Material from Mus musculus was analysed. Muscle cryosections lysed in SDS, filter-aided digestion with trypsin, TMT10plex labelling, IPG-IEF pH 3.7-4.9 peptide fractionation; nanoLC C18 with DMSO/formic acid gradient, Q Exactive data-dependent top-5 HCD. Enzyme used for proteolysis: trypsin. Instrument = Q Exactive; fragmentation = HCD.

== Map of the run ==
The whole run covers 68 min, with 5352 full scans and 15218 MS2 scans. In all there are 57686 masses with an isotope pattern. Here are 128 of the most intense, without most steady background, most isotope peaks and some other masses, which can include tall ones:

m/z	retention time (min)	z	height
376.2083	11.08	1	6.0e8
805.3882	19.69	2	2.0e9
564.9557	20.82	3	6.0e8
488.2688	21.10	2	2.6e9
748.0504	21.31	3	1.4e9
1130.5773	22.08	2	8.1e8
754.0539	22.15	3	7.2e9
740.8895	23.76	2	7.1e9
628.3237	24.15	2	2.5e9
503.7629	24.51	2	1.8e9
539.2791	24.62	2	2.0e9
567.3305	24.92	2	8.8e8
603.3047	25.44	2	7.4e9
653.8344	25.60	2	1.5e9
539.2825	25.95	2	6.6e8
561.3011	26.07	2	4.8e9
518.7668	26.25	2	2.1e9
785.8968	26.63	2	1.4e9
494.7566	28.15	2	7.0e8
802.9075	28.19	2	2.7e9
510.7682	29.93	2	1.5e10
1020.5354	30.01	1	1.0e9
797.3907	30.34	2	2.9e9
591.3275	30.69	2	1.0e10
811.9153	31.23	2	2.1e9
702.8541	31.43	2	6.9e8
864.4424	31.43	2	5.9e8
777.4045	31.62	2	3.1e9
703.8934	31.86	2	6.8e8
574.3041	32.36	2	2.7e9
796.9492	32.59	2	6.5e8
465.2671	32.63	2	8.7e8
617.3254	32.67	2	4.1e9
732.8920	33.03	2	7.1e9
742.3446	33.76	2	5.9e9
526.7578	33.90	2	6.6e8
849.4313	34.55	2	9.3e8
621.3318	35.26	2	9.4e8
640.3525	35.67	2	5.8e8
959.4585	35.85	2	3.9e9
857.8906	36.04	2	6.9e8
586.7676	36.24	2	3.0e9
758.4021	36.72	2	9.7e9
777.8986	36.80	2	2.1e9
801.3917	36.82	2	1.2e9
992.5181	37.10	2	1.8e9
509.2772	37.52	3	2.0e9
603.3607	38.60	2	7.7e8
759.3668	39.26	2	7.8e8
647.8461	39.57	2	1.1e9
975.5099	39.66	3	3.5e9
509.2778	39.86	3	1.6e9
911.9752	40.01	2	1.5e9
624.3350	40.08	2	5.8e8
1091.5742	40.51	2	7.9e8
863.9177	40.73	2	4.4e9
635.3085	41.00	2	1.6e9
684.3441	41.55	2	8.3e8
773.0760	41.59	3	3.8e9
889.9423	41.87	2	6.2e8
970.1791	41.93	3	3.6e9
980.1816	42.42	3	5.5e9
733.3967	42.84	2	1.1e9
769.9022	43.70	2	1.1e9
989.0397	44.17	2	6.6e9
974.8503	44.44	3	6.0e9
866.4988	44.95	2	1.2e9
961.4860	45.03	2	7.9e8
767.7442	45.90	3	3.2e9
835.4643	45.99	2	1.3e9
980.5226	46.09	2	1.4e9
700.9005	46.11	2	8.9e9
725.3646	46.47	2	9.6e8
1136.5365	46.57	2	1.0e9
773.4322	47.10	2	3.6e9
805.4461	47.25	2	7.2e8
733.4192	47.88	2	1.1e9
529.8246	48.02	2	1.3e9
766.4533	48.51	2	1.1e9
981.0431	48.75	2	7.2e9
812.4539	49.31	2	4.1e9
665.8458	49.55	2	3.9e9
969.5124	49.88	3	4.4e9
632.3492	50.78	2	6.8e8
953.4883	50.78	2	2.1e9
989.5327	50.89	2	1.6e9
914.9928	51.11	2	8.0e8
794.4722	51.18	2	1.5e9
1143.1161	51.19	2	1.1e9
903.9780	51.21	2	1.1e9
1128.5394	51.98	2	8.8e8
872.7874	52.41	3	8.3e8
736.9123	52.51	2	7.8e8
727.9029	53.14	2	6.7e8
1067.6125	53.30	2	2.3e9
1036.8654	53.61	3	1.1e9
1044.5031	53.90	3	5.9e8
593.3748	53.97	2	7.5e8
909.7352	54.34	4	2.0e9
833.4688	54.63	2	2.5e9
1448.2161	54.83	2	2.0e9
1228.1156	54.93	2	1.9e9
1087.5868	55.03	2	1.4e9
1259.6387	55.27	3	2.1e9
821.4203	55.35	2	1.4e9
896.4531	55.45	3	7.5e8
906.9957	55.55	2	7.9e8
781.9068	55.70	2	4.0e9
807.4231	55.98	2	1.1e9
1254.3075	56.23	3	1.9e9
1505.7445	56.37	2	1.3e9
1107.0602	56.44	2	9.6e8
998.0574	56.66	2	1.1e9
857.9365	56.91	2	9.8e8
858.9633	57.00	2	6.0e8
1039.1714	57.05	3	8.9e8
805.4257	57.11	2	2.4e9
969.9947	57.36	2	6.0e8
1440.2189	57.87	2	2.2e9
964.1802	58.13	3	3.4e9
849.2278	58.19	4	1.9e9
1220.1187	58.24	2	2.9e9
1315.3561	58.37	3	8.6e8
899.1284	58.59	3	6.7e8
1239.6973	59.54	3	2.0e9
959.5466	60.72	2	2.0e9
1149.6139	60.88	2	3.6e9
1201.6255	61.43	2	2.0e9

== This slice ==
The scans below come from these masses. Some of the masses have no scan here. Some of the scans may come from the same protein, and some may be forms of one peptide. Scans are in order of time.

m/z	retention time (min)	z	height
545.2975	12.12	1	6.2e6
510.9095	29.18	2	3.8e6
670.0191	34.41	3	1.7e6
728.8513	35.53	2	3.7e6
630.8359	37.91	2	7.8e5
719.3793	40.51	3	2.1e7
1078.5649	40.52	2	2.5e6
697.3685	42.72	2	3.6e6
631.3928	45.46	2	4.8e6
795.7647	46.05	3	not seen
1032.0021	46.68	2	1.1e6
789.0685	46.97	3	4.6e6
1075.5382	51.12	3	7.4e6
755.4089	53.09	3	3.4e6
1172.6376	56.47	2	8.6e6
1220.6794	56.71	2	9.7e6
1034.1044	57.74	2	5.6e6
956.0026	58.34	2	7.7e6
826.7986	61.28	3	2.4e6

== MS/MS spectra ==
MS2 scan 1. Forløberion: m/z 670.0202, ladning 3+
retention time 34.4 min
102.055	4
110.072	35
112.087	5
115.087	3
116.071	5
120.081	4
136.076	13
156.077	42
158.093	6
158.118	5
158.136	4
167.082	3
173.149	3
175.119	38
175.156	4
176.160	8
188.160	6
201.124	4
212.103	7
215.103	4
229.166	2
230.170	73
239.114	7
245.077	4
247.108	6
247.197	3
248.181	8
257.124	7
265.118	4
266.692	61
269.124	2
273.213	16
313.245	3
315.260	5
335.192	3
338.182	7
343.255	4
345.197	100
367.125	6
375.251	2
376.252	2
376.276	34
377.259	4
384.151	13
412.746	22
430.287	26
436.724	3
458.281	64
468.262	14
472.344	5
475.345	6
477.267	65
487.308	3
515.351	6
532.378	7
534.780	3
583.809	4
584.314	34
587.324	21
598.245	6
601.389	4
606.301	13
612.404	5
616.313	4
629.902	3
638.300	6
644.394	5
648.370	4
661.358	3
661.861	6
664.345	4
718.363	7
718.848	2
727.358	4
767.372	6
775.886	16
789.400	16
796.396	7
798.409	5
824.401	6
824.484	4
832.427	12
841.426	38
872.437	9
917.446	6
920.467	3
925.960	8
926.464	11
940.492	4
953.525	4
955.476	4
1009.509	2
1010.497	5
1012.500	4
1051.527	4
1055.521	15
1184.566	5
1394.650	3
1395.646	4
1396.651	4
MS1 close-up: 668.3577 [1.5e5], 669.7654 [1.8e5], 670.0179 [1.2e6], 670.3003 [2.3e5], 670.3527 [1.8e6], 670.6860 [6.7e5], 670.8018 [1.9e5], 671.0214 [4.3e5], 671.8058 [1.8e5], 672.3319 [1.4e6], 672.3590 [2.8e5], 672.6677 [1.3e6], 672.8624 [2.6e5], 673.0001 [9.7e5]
Ranking:
- (tmt)-DLPNGDVDEYEK(tmt)R - 0.99
Fragment assignments:
| m/z | ion |
|---|---|
| 102.055 | imm. E |
| 112.087 | imm. R-NH3 |
| 136.076 | imm. Y |
| 158.093 | y1-NH3 |
| 175.119 | y1 |
| 212.103 | internal PN |
| 215.103 | internal DV |
| 230.170 | intact tag |
| 245.077 | internal DE |
| 266.692 | y2++ |
| 269.124 | internal PNG |
| 345.197 | b1 |
| 384.151 | internal PNGD |
| 412.746 | y4++ |
| 430.287 | a2 |
| 458.281 | b2 |
| 468.262 | y5-H2O++ |
| 477.267 | y5++ |
| 487.308 | internal EK(tmt) |
| 515.351 | y2-NH3 |
| 532.378 | y2 |
| 534.780 | y6++ |
| 584.314 | y7++ |
| 598.245 | internal PNGDVD |
| 644.394 | y3-NH3 |
| 664.345 | precursor-NH3+++ |
| 718.848 | y10-NH3++ |
| 727.358 | y10++ |
| 767.372 | y11-NH3++ |
| 775.886 | y11++ |
| 824.401 | b6-NH3 |
| 824.484 | y4 |
| 832.427 | y12++ |
| 841.426 | b6 |
| 940.492 | b7 |
| 953.525 | y5 |
| 1051.527 | y6-NH3 |
| 1055.521 | b8 |
| 1184.566 | b9 |

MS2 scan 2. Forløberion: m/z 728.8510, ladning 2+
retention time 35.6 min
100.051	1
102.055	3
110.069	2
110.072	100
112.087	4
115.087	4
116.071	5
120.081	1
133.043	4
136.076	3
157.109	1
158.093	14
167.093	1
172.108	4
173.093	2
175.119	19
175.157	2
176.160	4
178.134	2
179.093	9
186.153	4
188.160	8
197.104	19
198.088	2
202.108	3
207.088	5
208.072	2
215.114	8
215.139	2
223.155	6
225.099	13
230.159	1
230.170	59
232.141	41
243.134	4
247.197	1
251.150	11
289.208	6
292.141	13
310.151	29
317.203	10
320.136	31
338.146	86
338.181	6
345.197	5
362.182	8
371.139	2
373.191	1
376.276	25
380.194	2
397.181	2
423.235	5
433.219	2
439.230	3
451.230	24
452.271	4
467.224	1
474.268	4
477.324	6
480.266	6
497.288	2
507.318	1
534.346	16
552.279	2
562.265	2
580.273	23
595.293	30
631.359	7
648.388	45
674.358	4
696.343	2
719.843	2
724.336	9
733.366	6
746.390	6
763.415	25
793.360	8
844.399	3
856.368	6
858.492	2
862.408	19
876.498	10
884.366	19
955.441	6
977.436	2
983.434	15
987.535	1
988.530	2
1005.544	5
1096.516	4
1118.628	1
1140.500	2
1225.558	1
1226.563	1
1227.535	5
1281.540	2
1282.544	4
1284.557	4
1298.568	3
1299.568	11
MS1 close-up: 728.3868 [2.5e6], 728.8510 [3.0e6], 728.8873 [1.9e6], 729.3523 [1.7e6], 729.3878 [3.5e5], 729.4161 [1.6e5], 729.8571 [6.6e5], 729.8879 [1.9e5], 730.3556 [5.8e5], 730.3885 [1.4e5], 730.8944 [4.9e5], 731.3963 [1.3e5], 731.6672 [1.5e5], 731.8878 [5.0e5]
Ranking:
- (tmt)-SYDEC(cam)VLEGR - 0.99
Fragment assignments:
| m/z | ion |
|---|---|
| 102.055 | imm. E |
| 112.087 | imm. R-NH3 |
| 133.043 | imm. C(cam) |
| 136.076 | imm. Y |
| 157.109 | y1-H2O |
| 158.093 | y1-NH3 |
| 175.119 | y1 |
| 215.114 | y2-NH3 |
| 230.170 | intact tag |
| 232.141 | y2 |
| 289.208 | a1 |
| 317.203 | b1 |
| 373.191 | internal C(cam)VL |
| 452.271 | a2 |
| 474.268 | y4 |
| 480.266 | b2 |
| 595.293 | b3 |
| 696.343 | a4 |
| 719.843 | precursor-H2O++ |
| 724.336 | b4 |
| 733.366 | y6 |
| 844.399 | y7-H2O |
| 856.368 | a5 |
| 862.408 | y7 |
| 884.366 | b5 |
| 955.441 | a6 |
| 977.436 | y8 |
| 983.434 | b6 |
| 1096.516 | b7 |
| 1140.500 | y9 |
| 1225.558 | b8 |
| 1226.563 | b8 M+1 |

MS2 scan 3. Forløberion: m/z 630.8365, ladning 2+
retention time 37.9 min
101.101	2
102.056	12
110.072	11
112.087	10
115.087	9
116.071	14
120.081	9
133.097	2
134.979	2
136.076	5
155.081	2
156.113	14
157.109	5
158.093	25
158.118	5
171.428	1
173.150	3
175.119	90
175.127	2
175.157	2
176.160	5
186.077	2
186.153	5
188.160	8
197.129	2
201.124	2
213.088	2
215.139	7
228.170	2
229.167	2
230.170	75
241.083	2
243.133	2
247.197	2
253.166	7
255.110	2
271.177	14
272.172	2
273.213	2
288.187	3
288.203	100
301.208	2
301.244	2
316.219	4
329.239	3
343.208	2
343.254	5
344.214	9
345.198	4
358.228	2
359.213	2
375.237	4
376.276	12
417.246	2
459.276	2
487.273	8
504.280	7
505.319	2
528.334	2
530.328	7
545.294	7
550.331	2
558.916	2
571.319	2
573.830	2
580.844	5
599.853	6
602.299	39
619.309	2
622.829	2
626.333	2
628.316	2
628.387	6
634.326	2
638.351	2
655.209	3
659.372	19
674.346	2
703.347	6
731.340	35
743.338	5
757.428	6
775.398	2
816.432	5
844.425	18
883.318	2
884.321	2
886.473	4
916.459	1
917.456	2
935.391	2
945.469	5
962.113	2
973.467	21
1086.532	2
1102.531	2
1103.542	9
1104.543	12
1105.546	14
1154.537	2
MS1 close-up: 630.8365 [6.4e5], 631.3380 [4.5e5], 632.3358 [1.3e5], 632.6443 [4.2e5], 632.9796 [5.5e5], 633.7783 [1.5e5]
Ranking:
- (tmt)-NE(me)DELELR - 0.90
Fragment assignments:
| m/z | ion |
|---|---|
| 102.056 | imm. E |
| 112.087 | imm. R-NH3 |
| 157.109 | y1-H2O |
| 158.093 | y1-NH3 |
| 175.119 | y1 |
| 215.139 | internal EL-CO |
| 230.170 | intact tag |
| 243.133 | internal EL |
| 271.177 | y2-NH3 |
| 288.203 | y2 |
| 316.219 | a1 |
| 344.214 | b1 |
| 417.246 | y3 |
| 459.276 | a2 |
| 487.273 | b2 |
| 530.328 | y4 |
| 602.299 | b3 |
| 659.372 | y5 |
| 703.347 | a4 |
| 731.340 | b4 |
| 816.432 | a5 |
| 844.425 | b5 |
| 917.456 | y7 |
| 945.469 | a6 |
| 973.467 | b6 |

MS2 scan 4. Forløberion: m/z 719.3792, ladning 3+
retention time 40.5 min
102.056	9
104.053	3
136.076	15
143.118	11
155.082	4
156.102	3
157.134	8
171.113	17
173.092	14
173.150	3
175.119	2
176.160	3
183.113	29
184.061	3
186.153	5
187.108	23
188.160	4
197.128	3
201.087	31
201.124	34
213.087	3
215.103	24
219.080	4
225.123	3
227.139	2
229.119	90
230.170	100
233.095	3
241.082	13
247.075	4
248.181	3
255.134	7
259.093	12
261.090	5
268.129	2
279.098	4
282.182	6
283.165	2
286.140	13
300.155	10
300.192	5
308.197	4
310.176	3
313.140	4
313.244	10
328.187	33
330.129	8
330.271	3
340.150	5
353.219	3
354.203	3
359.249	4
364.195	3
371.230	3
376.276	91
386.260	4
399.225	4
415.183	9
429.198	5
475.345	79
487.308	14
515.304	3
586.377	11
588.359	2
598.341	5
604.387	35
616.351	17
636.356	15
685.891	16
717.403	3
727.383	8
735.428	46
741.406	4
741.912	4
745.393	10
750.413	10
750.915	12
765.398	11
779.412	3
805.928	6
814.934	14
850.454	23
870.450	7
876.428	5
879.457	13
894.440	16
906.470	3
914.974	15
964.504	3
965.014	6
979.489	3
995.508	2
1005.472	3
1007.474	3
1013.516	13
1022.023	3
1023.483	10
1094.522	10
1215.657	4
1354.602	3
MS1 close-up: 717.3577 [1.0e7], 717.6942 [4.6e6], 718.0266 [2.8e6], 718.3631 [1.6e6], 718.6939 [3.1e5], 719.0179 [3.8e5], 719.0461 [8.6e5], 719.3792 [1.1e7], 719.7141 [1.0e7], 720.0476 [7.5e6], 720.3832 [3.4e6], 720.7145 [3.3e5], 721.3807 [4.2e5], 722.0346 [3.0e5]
Ranking:
- IDVAEEEK(tmt)YDMEVK(tmt) - 0.99
Fragment assignments:
| m/z | ion |
|---|---|
| 102.056 | imm. E |
| 104.053 | imm. M |
| 136.076 | imm. Y |
| 143.118 | internal VA-CO |
| 171.113 | internal VA |
| 173.092 | internal AE-CO |
| 187.108 | internal DV-CO |
| 201.087 | internal AE |
| 201.124 | a2 |
| 215.103 | internal DV |
| 219.080 | internal DM-CO |
| 229.119 | b2 |
| 230.170 | intact tag |
| 233.095 | internal ME-CO |
| 241.082 | internal EE-H2O |
| 247.075 | internal DM |
| 259.093 | internal EE |
| 261.090 | internal ME |
| 279.098 | internal YD |
| 286.140 | internal DVA |
| 300.155 | internal VAE |
| 300.192 | a3 |
| 310.176 | b3-H2O |
| 328.187 | b3 |
| 330.129 | internal AEE |
| 359.249 | y1-NH3 |
| 371.230 | a4 |
| 376.276 | y1 |
| 399.225 | b4 |
| 415.183 | internal DVAE |
| 429.198 | internal VAEE |
| 475.345 | y2 |
| 487.308 | internal EK(tmt) |
| 586.377 | y3-H2O |
| 598.341 | internal EEK(tmt)-H2O |
| 604.387 | y3 |
| 616.351 | internal EEK(tmt) |
| 636.356 | internal K(tmt)YD |
| 685.891 | y7++ |
| 735.428 | y4 |
| 741.406 | y8-H2O++ |
| 741.912 | y8-H2O++ M+1 |
| 745.393 | internal EEEK(tmt) |
| 750.413 | y8++ |
| 750.915 | y8++ M+1 |
| 765.398 | internal EK(tmt)YD |
| 779.412 | internal EEK(tmt)Y |
| 805.928 | y9-H2O++ |
| 814.934 | y9++ |
| 850.454 | y5 |
| 870.450 | y10-H2O++ |
| 879.457 | y10++ |
| 914.974 | y11++ |
| 964.504 | y12++ |
| 965.014 | y12++ M+1 |
| 995.508 | y6-H2O |
| 1013.516 | y6 |
| 1022.023 | y13++ |

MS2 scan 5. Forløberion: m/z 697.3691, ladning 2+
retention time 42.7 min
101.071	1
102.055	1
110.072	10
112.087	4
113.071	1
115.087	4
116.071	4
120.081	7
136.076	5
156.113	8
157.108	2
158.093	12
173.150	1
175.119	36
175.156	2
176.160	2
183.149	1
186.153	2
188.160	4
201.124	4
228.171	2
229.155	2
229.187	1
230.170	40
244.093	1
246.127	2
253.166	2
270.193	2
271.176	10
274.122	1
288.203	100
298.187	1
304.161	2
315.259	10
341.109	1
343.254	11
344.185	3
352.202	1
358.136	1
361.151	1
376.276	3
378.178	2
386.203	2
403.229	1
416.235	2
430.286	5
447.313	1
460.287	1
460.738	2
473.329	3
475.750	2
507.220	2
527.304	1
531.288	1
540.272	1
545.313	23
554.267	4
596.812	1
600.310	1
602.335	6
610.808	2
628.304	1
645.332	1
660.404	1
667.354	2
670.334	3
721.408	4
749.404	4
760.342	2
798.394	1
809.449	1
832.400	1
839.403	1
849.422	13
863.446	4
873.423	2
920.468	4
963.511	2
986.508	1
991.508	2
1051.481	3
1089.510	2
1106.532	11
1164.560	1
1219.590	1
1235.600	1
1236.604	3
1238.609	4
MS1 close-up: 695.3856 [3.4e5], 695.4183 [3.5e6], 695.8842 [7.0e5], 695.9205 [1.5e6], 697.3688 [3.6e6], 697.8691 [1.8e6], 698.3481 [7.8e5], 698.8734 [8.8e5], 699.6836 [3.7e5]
Ranking:
- (tmt)-LSDGFNGADLR - 0.99
Fragment assignments:
| m/z | ion |
|---|---|
| 112.087 | imm. R-NH3 |
| 120.081 | imm. F |
| 157.108 | y1-H2O |
| 158.093 | y1-NH3 |
| 175.119 | y1 |
| 230.170 | intact tag |
| 244.093 | internal GAD |
| 270.193 | y2-H2O |
| 271.176 | y2-NH3 |
| 288.203 | y2 |
| 315.259 | a1 |
| 343.254 | b1 |
| 358.136 | internal NGAD |
| 386.203 | y3-NH3 |
| 403.229 | y3 |
| 430.286 | b2 |
| 527.304 | b3-H2O |
| 531.288 | y5 |
| 545.313 | b3 |
| 602.335 | b4 |
| 628.304 | y6-NH3 |
| 645.332 | y6 |
| 721.408 | a5 |
| 749.404 | b5 |
| 832.400 | y8-NH3 |
| 849.422 | y8 |
| 863.446 | b6 |
| 920.468 | b7 |
| 963.511 | a8 |
| 991.508 | b8 |
| 1051.481 | y10 |
| 1089.510 | b9-NH3 |
| 1106.532 | b9 |

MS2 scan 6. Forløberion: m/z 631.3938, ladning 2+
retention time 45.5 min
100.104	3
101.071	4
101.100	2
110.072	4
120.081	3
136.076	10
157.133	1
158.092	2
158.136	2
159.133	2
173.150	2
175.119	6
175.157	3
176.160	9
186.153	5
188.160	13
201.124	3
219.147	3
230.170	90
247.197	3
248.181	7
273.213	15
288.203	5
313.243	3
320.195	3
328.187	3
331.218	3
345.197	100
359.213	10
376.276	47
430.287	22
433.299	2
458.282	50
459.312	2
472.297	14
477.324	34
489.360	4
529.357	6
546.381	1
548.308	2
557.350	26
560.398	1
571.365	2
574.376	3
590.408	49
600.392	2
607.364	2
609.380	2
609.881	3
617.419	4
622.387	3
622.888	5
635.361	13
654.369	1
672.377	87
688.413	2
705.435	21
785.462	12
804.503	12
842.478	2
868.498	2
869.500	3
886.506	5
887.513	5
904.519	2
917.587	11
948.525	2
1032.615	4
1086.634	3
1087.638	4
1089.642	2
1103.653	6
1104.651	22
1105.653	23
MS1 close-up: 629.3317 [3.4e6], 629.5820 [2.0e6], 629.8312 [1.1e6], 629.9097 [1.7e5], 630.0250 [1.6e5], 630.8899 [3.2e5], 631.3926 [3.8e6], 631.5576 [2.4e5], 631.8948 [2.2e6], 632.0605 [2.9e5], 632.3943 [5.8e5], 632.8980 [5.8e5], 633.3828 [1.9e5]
Ranking:
- (tmt)-DLVDITK(tmt) - 0.99
Fragment assignments:
| m/z | ion |
|---|---|
| 230.170 | intact tag |
| 328.187 | internal LVD |
| 345.197 | b1 |
| 376.276 | y1 |
| 430.287 | a2 |
| 458.282 | b2 |
| 459.312 | y2-H2O |
| 477.324 | y2 |
| 529.357 | a3 |
| 557.350 | b3 |
| 590.408 | y3 |
| 622.387 | precursor-H2O++ |
| 654.369 | b4-H2O |
| 672.377 | b4 |
| 688.413 | y4-NH3 |
| 705.435 | y4 |
| 785.462 | b5 |
| 804.503 | y5 |
| 868.498 | b6-H2O |
| 886.506 | b6 |
| 887.513 | b6 M+1 |
| 917.587 | y6 |

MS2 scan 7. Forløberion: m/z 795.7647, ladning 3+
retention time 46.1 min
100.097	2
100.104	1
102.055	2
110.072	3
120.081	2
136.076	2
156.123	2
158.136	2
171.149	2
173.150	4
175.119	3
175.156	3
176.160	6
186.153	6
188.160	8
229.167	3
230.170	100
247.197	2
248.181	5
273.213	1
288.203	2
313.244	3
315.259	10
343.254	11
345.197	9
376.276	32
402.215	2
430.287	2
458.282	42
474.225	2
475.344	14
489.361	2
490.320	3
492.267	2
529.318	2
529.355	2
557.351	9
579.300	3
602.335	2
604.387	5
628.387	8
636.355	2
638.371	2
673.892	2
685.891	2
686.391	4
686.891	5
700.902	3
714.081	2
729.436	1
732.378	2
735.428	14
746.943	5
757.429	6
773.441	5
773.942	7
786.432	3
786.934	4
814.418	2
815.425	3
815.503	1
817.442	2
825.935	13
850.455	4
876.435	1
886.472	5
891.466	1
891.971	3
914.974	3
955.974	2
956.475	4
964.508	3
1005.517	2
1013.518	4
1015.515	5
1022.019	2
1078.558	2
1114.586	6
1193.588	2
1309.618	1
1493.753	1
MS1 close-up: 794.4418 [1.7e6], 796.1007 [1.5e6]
Against scan 4, this peptide measures about 229.16 Da heavier. Shared peaks include scan 4's y3, y4, y5, y6, y7++, y11++, y12++ and y13++. Moved by the same mass: scan 4's b2 to 458.282, b3 to 557.351, b4 to 628.387.
Ranking:
- (tmt)-IDVAEEEK(tmt)YDMEVK(tmt) - 0.99
Fragment assignments:
| m/z | ion |
|---|---|
| 102.055 | imm. E |
| 136.076 | imm. Y |
| 230.170 | intact tag |
| 315.259 | a1 |
| 343.254 | b1 |
| 376.276 | y1 |
| 430.287 | a2 |
| 458.282 | b2 |
| 475.344 | y2 |
| 529.355 | a3 |
| 557.351 | b3 |
| 604.387 | y3 |
| 628.387 | b4 |
| 636.355 | internal K(tmt)YD |
| 685.891 | y7++ |
| 686.891 | b8++ |
| 729.436 | a5 |
| 735.428 | y4 |
| 757.429 | b5 |
| 825.935 | b10++ |
| 850.455 | y5 |
| 886.472 | b6 |
| 914.974 | y11++ |
| 955.974 | b12++ |
| 956.475 | b12++ M+1 |
| 964.508 | y12++ |
| 1005.517 | b13++ |
| 1013.518 | y6 |
| 1015.515 | b7 |
| 1022.019 | y13++ |

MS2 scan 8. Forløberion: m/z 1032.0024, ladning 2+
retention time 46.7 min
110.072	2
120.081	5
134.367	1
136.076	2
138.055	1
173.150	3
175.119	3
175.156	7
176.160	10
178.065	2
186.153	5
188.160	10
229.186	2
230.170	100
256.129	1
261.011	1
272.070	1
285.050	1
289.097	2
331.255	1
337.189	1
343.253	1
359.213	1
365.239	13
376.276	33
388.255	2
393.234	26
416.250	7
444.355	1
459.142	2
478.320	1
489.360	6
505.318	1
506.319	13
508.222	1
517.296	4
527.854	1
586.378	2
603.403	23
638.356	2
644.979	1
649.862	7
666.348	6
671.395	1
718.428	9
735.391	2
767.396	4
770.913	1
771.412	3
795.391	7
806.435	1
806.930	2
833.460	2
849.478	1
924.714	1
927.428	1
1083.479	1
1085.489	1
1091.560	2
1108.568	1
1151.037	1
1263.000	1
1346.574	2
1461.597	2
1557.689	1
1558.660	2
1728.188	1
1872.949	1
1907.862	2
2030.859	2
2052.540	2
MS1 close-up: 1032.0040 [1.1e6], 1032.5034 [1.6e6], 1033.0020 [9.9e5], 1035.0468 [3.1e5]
Ranking:
- (tmt)-YLC(cam)EC(cam)QFDDNLK(tmt) - 0.99
Fragment assignments:
| m/z | ion |
|---|---|
| 120.081 | imm. F |
| 136.076 | imm. Y |
| 230.170 | intact tag |
| 289.097 | internal C(cam)Q |
| 365.239 | a1 |
| 376.276 | y1 |
| 393.234 | b1 |
| 478.320 | a2 |
| 489.360 | y2 |
| 506.319 | b2 |
| 586.378 | y3-NH3 |
| 603.403 | y3 |
| 638.356 | a3 |
| 666.348 | b3 |
| 718.428 | y4 |
| 767.396 | a4 |
| 795.391 | b4 |
| 833.460 | y5 |
| 1083.479 | b6 |
| 1091.560 | y7-NH3 |
| 1557.689 | y10 |

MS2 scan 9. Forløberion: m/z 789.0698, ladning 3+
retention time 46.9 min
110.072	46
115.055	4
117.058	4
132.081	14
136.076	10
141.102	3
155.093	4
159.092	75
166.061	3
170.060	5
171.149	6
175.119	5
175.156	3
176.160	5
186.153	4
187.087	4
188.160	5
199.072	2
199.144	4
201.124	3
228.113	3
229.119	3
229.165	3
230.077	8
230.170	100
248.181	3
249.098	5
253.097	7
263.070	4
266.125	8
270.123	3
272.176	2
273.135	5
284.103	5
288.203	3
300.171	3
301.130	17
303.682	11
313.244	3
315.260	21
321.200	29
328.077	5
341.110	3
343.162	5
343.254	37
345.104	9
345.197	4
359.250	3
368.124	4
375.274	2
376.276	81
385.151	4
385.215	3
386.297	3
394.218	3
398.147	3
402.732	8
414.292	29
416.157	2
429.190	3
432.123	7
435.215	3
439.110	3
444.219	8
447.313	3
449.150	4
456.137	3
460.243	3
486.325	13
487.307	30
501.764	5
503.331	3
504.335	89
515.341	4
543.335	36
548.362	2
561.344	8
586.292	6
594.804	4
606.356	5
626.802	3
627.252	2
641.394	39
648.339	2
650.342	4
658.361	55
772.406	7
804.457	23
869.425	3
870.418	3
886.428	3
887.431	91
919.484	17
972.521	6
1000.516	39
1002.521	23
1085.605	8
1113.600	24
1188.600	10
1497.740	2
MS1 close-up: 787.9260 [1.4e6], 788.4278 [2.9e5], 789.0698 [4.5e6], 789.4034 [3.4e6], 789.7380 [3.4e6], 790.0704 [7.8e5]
Ranking:
- (tmt)-IAEN(deam)NDLLWM(ox)DYHQK(tmt) - 0.95
Fragment assignments:
| m/z | ion |
|---|---|
| 110.072 | imm. H |
| 136.076 | imm. Y |
| 159.092 | imm. W |
| 201.124 | internal DL-CO |
| 229.119 | internal DL |
| 230.077 | internal N(deam)N |
| 230.170 | intact tag |
| 263.070 | internal M(ox)D |
| 266.125 | internal HQ |
| 272.176 | internal LW-CO |
| 273.135 | internal YH-CO |
| 300.171 | internal LW |
| 301.130 | internal YH |
| 315.260 | a1 |
| 321.200 | y3++ |
| 343.162 | internal NDL |
| 343.254 | b1 |
| 345.104 | internal N(deam)ND |
| 359.250 | y1-NH3 |
| 376.276 | y1 |
| 386.297 | a2 |
| 394.218 | y4-NH3++ |
| 402.732 | y4++ |
| 414.292 | b2 |
| 416.157 | internal DYH |
| 429.190 | internal YHQ |
| 449.150 | internal WM(ox)D |
| 460.243 | y5++ |
| 486.325 | y2-H2O |
| 487.307 | y2-NH3 |
| 504.335 | y2 |
| 515.341 | a3 |
| 543.335 | b3 |
| 594.804 | y7-CH4SO++ |
| 626.802 | y7++ |
| 641.394 | y3 |
| 658.361 | b4 |
| 772.406 | b5 |
| 804.457 | y4 |
| 869.425 | b6-H2O |
| 887.431 | b6 |
| 919.484 | y5 |
| 972.521 | a7 |
| 1000.516 | b7 |
| 1002.521 | y6-CH4SO |
| 1085.605 | a8 |
| 1113.600 | b8 |
| 1188.600 | y7-CH4SO |
| 1497.740 | b11-CH4SO |

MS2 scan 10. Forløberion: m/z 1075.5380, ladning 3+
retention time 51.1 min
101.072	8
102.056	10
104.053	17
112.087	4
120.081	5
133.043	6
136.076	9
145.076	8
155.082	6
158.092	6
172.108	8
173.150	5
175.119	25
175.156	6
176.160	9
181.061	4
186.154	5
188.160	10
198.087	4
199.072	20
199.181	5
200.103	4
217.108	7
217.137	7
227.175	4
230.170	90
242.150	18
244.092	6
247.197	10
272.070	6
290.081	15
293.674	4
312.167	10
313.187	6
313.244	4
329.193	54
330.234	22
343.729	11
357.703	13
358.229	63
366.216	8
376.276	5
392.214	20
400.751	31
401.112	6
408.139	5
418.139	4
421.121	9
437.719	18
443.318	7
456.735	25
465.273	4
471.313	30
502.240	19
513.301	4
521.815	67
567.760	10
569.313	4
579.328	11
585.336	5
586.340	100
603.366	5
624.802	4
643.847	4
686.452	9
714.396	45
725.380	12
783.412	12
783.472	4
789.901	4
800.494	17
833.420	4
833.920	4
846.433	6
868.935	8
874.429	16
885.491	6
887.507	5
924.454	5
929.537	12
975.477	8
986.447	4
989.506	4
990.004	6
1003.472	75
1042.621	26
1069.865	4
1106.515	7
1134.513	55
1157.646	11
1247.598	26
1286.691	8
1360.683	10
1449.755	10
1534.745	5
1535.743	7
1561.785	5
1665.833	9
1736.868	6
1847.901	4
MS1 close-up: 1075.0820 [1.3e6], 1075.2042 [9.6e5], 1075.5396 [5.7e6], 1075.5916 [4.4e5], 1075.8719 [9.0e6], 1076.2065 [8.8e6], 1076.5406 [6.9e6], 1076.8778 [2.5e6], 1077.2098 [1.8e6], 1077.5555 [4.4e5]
Ranking:
- (tmt)-QLDQC(cam)EMILQASEYEDLENK(tmt)PGR - 0.99
Fragment assignments:
| m/z | ion |
|---|---|
| 101.072 | imm. Q |
| 102.056 | imm. E |
| 104.053 | imm. M |
| 112.087 | imm. R-NH3 |
| 133.043 | imm. C(cam) |
| 136.076 | imm. Y |
| 155.082 | internal PG |
| 158.092 | y1-NH3 |
| 172.108 | internal QA-CO |
| 175.119 | y1 |
| 199.181 | internal IL-CO |
| 200.103 | internal QA |
| 227.175 | internal IL |
| 230.170 | intact tag |
| 242.150 | internal LQ |
| 244.092 | internal DQ |
| 272.070 | internal C(cam)E-H2O |
| 290.081 | internal C(cam)E |
| 312.167 | y3-NH3 |
| 313.187 | internal LQA |
| 329.193 | y3 |
| 330.234 | a1 |
| 343.729 | y4++ |
| 358.229 | b1 |
| 400.751 | y5++ |
| 408.139 | internal YED |
| 418.139 | internal QC(cam)E |
| 421.121 | internal C(cam)EM |
| 443.318 | a2 |
| 465.273 | y6++ |
| 471.313 | b2 |
| 513.301 | y7-NH3++ |
| 521.815 | y7++ |
| 569.313 | b3-NH3 |
| 579.328 | y8++ |
| 586.340 | b3 |
| 643.847 | y9++ |
| 686.452 | y4 |
| 714.396 | b4 |
| 725.380 | y10++ |
| 783.472 | y5-NH3 |
| 789.901 | y11++ |
| 800.494 | y5 |
| 833.420 | y12++ |
| 833.920 | y12++ M+1 |
| 846.433 | a5 |
| 868.935 | y13++ |
| 874.429 | b5 |
| 924.454 | y14-NH3++ |
| 929.537 | y6 |
| 975.477 | a6 |
| 986.447 | b6-NH3 |
| 989.506 | y15++ |
| 990.004 | y15++ M+1 |
| 1003.472 | b6 |
| 1042.621 | y7 |
| 1069.865 | precursor-NH3+++ |
| 1106.515 | a7 |
| 1134.513 | b7 |
| 1157.646 | y8 |
| 1247.598 | b8 |
| 1286.691 | y9 |
| 1360.683 | b9 |
| 1449.755 | y10 |
| 1665.833 | y12 |
| 1736.868 | y13 |
| 1847.901 | y14-NH3 |

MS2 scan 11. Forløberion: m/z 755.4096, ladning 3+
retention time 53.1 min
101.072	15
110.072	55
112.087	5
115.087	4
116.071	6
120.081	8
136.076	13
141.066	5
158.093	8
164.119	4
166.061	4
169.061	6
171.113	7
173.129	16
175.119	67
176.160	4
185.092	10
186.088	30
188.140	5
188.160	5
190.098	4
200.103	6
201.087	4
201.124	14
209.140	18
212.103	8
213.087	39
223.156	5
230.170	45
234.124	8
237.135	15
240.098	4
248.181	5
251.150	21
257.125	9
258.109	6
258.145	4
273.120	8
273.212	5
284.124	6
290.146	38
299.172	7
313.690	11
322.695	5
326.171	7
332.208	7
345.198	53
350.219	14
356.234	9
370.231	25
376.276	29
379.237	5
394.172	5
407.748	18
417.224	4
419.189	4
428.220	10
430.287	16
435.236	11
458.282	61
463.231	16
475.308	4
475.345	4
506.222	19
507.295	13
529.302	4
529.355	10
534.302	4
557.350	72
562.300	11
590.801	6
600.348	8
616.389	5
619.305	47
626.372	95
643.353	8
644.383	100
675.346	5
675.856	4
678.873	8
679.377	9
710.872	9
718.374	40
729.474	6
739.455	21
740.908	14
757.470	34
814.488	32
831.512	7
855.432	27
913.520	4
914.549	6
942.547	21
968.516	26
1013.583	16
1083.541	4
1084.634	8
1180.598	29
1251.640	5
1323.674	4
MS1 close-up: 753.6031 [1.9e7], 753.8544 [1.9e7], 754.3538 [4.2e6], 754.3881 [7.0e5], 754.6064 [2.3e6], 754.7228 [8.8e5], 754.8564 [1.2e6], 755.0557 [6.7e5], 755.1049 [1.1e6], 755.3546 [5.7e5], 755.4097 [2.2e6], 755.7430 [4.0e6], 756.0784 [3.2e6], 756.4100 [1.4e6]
Ranking:
- (tmt)-DLVSLGQAAPDLHVLSEDR - 0.99
Fragment assignments:
| m/z | ion |
|---|---|
| 101.072 | imm. Q |
| 110.072 | imm. H |
| 112.087 | imm. R-NH3 |
| 158.093 | y1-NH3 |
| 171.113 | internal LG |
| 173.129 | internal SL-CO |
| 175.119 | y1 |
| 185.092 | internal PD-CO |
| 186.088 | internal GQ |
| 200.103 | internal QA |
| 201.124 | internal SL |
| 209.140 | internal HV-CO |
| 213.087 | internal PD |
| 223.156 | internal LH-CO |
| 230.170 | intact tag |
| 237.135 | internal HV |
| 251.150 | internal LH |
| 257.125 | internal GQA |
| 258.145 | internal SLG |
| 273.120 | y2-NH3 |
| 284.124 | internal APD |
| 290.146 | y2 |
| 299.172 | internal LGQ |
| 326.171 | internal PDL |
| 345.198 | b1 |
| 350.219 | internal LHV |
| 419.189 | y3 |
| 428.220 | y7++ |
| 430.287 | a2 |
| 458.282 | b2 |
| 463.231 | internal PDLH |
| 506.222 | y4 |
| 529.355 | a3 |
| 557.350 | b3 |
| 562.300 | internal PDLHV |
| 590.801 | y10++ |
| 616.389 | a4 |
| 619.305 | y5 |
| 626.372 | b4-H2O |
| 644.383 | b4 |
| 718.374 | y6 |
| 729.474 | a5 |
| 739.455 | b5-H2O |
| 757.470 | b5 |
| 814.488 | b6 |
| 855.432 | y7 |
| 914.549 | a7 |
| 942.547 | b7 |
| 968.516 | y8 |
| 1013.583 | b8 |
| 1083.541 | y9 |
| 1180.598 | y10 |
| 1251.640 | y11 |

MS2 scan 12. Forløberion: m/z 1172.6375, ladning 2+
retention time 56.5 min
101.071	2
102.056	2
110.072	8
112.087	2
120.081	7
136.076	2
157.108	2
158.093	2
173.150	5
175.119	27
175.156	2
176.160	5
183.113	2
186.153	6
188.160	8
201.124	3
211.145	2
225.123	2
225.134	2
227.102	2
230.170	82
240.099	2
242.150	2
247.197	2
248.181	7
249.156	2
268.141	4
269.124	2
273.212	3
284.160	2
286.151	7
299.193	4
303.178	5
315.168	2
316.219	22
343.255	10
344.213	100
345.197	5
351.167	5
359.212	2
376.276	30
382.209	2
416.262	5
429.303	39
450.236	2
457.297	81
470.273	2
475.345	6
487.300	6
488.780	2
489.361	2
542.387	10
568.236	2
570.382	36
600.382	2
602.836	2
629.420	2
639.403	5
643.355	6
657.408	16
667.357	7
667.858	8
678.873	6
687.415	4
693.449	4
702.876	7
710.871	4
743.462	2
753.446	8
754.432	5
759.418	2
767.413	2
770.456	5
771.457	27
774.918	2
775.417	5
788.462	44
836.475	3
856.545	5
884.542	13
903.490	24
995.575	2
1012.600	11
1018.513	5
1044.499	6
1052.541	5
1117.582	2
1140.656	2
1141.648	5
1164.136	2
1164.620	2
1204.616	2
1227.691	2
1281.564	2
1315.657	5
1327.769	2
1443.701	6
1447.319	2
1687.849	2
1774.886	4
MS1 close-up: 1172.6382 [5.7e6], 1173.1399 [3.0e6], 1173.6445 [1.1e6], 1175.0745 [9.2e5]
Ranking:
- (tmt)-NLISNLQQSVDDTSLAIQR - 0.99
Fragment assignments:
| m/z | ion |
|---|---|
| 101.071 | imm. Q |
| 112.087 | imm. R-NH3 |
| 157.108 | y1-H2O |
| 158.093 | y1-NH3 |
| 175.119 | y1 |
| 183.113 | internal IS-H2O |
| 201.124 | internal IS |
| 230.170 | intact tag |
| 242.150 | internal LQ |
| 286.151 | y2-NH3 |
| 303.178 | y2 |
| 315.168 | internal ISN |
| 316.219 | a1 |
| 344.213 | b1 |
| 416.262 | y3 |
| 429.303 | a2 |
| 457.297 | b2 |
| 470.273 | y4-NH3 |
| 487.300 | y4 |
| 542.387 | a3 |
| 570.382 | b3 |
| 600.382 | y5 |
| 629.420 | a4 |
| 639.403 | b4-H2O |
| 657.408 | b4 |
| 687.415 | y6 |
| 743.462 | a5 |
| 753.446 | b5-H2O |
| 754.432 | b5-NH3 |
| 770.456 | y7-H2O |
| 771.457 | b5 |
| 788.462 | y7 |
| 856.545 | a6 |
| 884.542 | b6 |
| 903.490 | y8 |
| 995.575 | b7-NH3 |
| 1012.600 | b7 |
| 1018.513 | y9 |
| 1117.582 | y10 |
| 1140.656 | b8 |
| 1204.616 | y11 |
| 1227.691 | b9 |
| 1315.657 | y12-NH3 |
| 1443.701 | y13-NH3 |
| 1687.849 | y15 |
| 1774.886 | y16 |

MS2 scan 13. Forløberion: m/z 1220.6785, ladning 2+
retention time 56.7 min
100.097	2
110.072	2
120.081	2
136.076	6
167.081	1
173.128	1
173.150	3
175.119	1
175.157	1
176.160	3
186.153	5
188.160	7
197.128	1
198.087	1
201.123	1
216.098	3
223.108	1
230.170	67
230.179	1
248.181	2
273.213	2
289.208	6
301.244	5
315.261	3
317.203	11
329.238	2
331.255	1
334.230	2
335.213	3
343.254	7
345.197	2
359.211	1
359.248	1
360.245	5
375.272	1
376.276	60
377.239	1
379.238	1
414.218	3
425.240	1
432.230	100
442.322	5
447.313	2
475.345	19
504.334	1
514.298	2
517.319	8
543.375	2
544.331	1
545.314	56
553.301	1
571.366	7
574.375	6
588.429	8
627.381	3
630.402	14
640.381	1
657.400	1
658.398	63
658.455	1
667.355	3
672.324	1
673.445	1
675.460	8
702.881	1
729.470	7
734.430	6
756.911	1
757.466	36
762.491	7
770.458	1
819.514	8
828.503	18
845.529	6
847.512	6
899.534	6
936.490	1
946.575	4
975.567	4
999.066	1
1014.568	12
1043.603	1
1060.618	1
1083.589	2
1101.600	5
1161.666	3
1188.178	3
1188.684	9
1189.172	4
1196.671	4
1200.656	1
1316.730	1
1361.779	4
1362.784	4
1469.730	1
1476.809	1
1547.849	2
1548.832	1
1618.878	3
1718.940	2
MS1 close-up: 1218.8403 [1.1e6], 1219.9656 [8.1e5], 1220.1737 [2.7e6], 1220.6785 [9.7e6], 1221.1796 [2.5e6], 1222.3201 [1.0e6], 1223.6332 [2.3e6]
Ranking:
- (tmt)-SDLLVAADSITNTM(ox)SSLVK(tmt) isolated at M+1 - 0.99
Fragment assignments:
| m/z | ion |
|---|---|
| 173.128 | internal SI-CO |
| 198.087 | internal TN-H2O |
| 201.123 | internal SI |
| 216.098 | internal TN |
| 230.170 | intact tag |
| 289.208 | a1 |
| 317.203 | b1 |
| 359.248 | y1-NH3 |
| 376.276 | y1 |
| 414.218 | b2-H2O |
| 432.230 | b2 |
| 475.345 | y2 |
| 517.319 | a3 |
| 545.314 | b3 |
| 588.429 | y3 |
| 630.402 | a4 |
| 640.381 | b4-H2O |
| 658.398 | b4 |
| 675.460 | y4 |
| 729.470 | a5 |
| 757.466 | b5 |
| 762.491 | y5 |
| 828.503 | b6 |
| 845.529 | y6-CH4SO |
| 899.534 | b7 |
| 946.575 | y7-CH4SO |
| 1014.568 | b8 |
| 1060.618 | y8-CH4SO |
| 1083.589 | b9-H2O |
| 1101.600 | b9 |
| 1161.666 | y9-CH4SO |
| 1188.178 | precursor-CH4SO++ |
| 1188.684 | precursor-CH4SO++ M+1 |
| 1196.671 | b10-H2O |
| 1361.779 | y11-CH4SO |
| 1362.784 | y11-CH4SO M+1 |
| 1476.809 | y12-CH4SO |
| 1547.849 | y13-CH4SO |
| 1618.878 | y14-CH4SO |

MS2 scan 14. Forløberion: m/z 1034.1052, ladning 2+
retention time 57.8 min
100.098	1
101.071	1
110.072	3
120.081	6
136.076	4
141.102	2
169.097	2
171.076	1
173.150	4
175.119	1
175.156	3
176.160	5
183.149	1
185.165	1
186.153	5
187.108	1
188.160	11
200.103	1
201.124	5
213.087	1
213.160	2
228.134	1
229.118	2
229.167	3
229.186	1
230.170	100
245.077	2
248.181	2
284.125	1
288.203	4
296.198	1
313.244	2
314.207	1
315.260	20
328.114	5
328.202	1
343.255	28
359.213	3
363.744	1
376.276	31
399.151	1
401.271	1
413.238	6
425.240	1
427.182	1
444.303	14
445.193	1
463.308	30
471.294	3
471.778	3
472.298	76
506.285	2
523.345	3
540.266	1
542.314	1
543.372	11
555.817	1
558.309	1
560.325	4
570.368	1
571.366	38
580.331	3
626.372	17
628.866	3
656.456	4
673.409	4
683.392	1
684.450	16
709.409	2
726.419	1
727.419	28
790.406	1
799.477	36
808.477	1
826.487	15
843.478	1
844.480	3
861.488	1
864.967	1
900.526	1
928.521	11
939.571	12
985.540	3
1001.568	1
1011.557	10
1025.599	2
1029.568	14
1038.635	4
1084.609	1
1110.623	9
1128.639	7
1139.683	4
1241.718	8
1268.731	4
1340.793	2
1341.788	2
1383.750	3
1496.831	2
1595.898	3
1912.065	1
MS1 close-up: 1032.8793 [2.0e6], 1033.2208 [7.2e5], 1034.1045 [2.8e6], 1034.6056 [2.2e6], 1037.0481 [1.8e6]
Ranking:
- (tmt)-LEVIDETVIVTYSK(tmt) - 0.99
Fragment assignments:
| m/z | ion |
|---|---|
| 136.076 | imm. Y |
| 185.165 | internal VI-CO |
| 201.124 | internal TV |
| 213.160 | internal VI |
| 229.118 | internal EV |
| 230.170 | intact tag |
| 245.077 | internal DE |
| 296.198 | internal TVI-H2O |
| 314.207 | internal TVI |
| 315.260 | a1 |
| 343.255 | b1 |
| 376.276 | y1 |
| 444.303 | a2 |
| 445.193 | internal DETV |
| 463.308 | y2 |
| 472.298 | b2 |
| 543.372 | a3 |
| 571.366 | b3 |
| 626.372 | y3 |
| 656.456 | a4 |
| 684.450 | b4 |
| 709.409 | y4-H2O |
| 727.419 | y4 |
| 799.477 | b5 |
| 808.477 | y5-H2O |
| 826.487 | y5 |
| 900.526 | a6 |
| 928.521 | b6 |
| 939.571 | y6 |
| 1001.568 | a7 |
| 1011.557 | b7-H2O |
| 1025.599 | precursor-NH3++ |
| 1029.568 | b7 |
| 1038.635 | y7 |
| 1110.623 | b8-H2O |
| 1128.639 | b8 |
| 1139.683 | y8 |
| 1241.718 | b9 |
| 1268.731 | y9 |
| 1340.793 | b10 |
| 1341.788 | b10 M+1 |
| 1383.750 | y10 |
| 1496.831 | y11 |
| 1595.898 | y12 |

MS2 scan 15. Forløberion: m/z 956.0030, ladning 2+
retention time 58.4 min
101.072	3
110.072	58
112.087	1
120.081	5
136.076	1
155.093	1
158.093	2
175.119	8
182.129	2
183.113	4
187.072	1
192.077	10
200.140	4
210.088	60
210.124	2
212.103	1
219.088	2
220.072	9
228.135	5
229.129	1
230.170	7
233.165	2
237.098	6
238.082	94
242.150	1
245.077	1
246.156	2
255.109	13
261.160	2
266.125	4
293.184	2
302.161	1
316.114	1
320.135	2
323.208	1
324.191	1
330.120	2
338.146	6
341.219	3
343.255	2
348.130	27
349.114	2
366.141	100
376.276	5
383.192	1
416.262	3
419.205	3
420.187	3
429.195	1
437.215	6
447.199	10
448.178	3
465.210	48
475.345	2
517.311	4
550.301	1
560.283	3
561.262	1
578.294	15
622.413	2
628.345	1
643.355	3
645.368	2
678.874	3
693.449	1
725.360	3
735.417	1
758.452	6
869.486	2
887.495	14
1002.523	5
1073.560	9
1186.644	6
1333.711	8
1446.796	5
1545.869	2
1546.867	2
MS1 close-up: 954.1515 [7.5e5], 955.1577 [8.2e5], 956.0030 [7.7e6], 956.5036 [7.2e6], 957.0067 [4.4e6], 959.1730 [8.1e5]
Ranking:
- (tmt)-LDFHPYAIFLM(ox)E(me)R - 0.90
Fragment assignments:
| m/z | ion |
|---|---|
| 110.072 | imm. H |
| 112.087 | imm. R-NH3 |
| 120.081 | imm. F |
| 136.076 | imm. Y |
| 158.093 | y1-NH3 |
| 175.119 | y1 |
| 230.170 | intact tag |
| 343.255 | b1 |
| 447.199 | y3-H2O |
| 465.210 | y3 |
| 560.283 | y4-H2O |
| 561.262 | y4-NH3 |
| 578.294 | y4 |
| 725.360 | y5 |
| 1002.523 | b6 |
| 1073.560 | b7 |
| 1186.644 | b8 |
| 1333.711 | b9 |
| 1446.796 | b10 |

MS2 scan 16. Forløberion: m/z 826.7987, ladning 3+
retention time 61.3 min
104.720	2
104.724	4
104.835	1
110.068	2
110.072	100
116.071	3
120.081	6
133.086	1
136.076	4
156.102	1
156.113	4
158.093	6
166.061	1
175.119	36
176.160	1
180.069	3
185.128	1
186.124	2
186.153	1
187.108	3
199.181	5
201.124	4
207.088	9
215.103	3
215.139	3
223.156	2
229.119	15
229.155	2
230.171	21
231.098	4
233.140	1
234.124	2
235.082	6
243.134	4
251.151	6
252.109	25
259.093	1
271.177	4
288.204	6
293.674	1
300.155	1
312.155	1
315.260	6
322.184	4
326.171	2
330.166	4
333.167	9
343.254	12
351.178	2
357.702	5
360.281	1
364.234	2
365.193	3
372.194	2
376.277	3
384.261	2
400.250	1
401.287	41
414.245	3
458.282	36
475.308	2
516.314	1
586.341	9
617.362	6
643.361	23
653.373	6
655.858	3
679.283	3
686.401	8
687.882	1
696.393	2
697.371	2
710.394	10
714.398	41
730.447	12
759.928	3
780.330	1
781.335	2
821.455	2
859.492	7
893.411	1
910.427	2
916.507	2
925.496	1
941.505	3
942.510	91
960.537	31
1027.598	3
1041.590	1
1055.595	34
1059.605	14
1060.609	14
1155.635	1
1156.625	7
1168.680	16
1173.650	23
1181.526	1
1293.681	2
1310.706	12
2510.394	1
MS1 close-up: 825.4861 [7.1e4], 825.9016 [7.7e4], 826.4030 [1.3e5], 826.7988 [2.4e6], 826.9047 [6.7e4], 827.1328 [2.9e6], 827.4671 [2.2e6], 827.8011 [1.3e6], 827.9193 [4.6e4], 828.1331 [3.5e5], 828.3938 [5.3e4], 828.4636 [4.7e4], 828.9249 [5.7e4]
Ranking:
- (tmt)-IDQGAIDLLHNVTELTDLLR - 0.99
Fragment assignments:
| m/z | ion |
|---|---|
| 110.072 | imm. H |
| 158.093 | y1-NH3 |
| 175.119 | y1 |
| 185.128 | internal AI |
| 201.124 | internal VT |
| 215.139 | internal LT |
| 223.156 | internal LH-CO |
| 229.119 | internal ID |
| 230.171 | intact tag |
| 231.098 | internal TE |
| 243.134 | internal EL |
| 251.151 | internal LH |
| 252.109 | internal HN |
| 271.177 | y2-NH3 |
| 288.204 | y2 |
| 300.155 | internal AID |
| 312.155 | internal VTE-H2O |
| 315.260 | a1 |
| 330.166 | internal VTE |
| 343.254 | b1 |
| 351.178 | internal HNV |
| 364.234 | internal LLH |
| 365.193 | internal LHN |
| 384.261 | y3-NH3 |
| 401.287 | y3 |
| 458.282 | b2 |
| 516.314 | y4 |
| 586.341 | b3 |
| 617.362 | y5 |
| 643.361 | b4 |
| 653.373 | b10++ |
| 655.858 | y11++ |
| 686.401 | a5 |
| 696.393 | b5-H2O |
| 697.371 | b5-NH3 |
| 710.394 | b11++ |
| 714.398 | b5 |
| 730.447 | y6 |
| 759.928 | b12++ |
| 859.492 | y7 |
| 942.510 | b7 |
| 960.537 | y8 |
| 1027.598 | a8 |
| 1041.590 | y9-H2O |
| 1055.595 | b8 |
| 1059.605 | y9 |
| 1060.609 | y9 M+1 |
| 1155.635 | y10-H2O |
| 1156.625 | y10-NH3 |
| 1168.680 | b9 |
| 1173.650 | y10 |
| 1293.681 | y11-NH3 |
| 1310.706 | y11 |

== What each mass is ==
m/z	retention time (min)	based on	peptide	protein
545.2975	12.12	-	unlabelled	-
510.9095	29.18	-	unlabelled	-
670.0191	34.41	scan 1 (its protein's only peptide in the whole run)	(tmt)-DLPNGDVDEYEK(tmt)R	Ddx50 (rests on one peptide)
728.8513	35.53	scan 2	(tmt)-SYDEC(cam)VLEGR	Igf2r
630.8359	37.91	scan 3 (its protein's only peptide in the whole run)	(tmt)-NE(me)DELELR	Sorbs2 (or a close relative) (rests on one peptide)
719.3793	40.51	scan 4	IDVAEEEK(tmt)YDMEVK(tmt)	Tnni2
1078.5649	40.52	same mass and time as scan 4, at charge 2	IDVAEEEK(tmt)YDMEVK(tmt)	Tnni2
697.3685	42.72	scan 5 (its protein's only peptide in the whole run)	(tmt)-LSDGFNGADLR	Psmc6 (rests on one peptide)
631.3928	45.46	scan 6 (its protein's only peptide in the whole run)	(tmt)-DLVDITK(tmt)	Gtf2f2 (rests on one peptide)
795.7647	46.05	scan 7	(tmt)-IDVAEEEK(tmt)YDMEVK(tmt)	Tnni2
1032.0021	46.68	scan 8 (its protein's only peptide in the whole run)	(tmt)-YLC(cam)EC(cam)QFDDNLK(tmt)	Rsf1 (rests on one peptide)
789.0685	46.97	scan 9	(tmt)-IAEN(deam)NDLLWM(ox)DYHQK(tmt)	Bin1
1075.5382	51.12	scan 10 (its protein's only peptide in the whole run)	(tmt)-QLDQC(cam)EMILQASEYEDLENK(tmt)PGR	Hddc2 (rests on one peptide)
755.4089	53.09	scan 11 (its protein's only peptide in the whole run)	(tmt)-DLVSLGQAAPDLHVLSEDR	Fbxo32 (rests on one peptide)
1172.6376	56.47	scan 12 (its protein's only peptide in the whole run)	(tmt)-NLISNLQQSVDDTSLAIQR	Colec12 (rests on one peptide)
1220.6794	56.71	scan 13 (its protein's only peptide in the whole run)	(tmt)-SDLLVAADSITNTM(ox)SSLVK(tmt) isolated at M+1	Dtna (rests on one peptide)
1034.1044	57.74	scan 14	(tmt)-LEVIDETVIVTYSK(tmt)	Igf2r
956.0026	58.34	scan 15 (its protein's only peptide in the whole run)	(tmt)-LDFHPYAIFLM(ox)E(me)R	Ptgis (rests on one peptide)
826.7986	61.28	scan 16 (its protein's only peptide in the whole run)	(tmt)-IDQGAIDLLHNVTELTDLLR	Gbp5 (rests on one peptide)

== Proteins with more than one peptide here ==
- Scans 2 and 14: 2 peptides of Cation-independent mannose-6-phosphate receptor (Igf2r, Q07113). These scans cover residues 1906-1915 and 2058-2071 of its 2483 residues.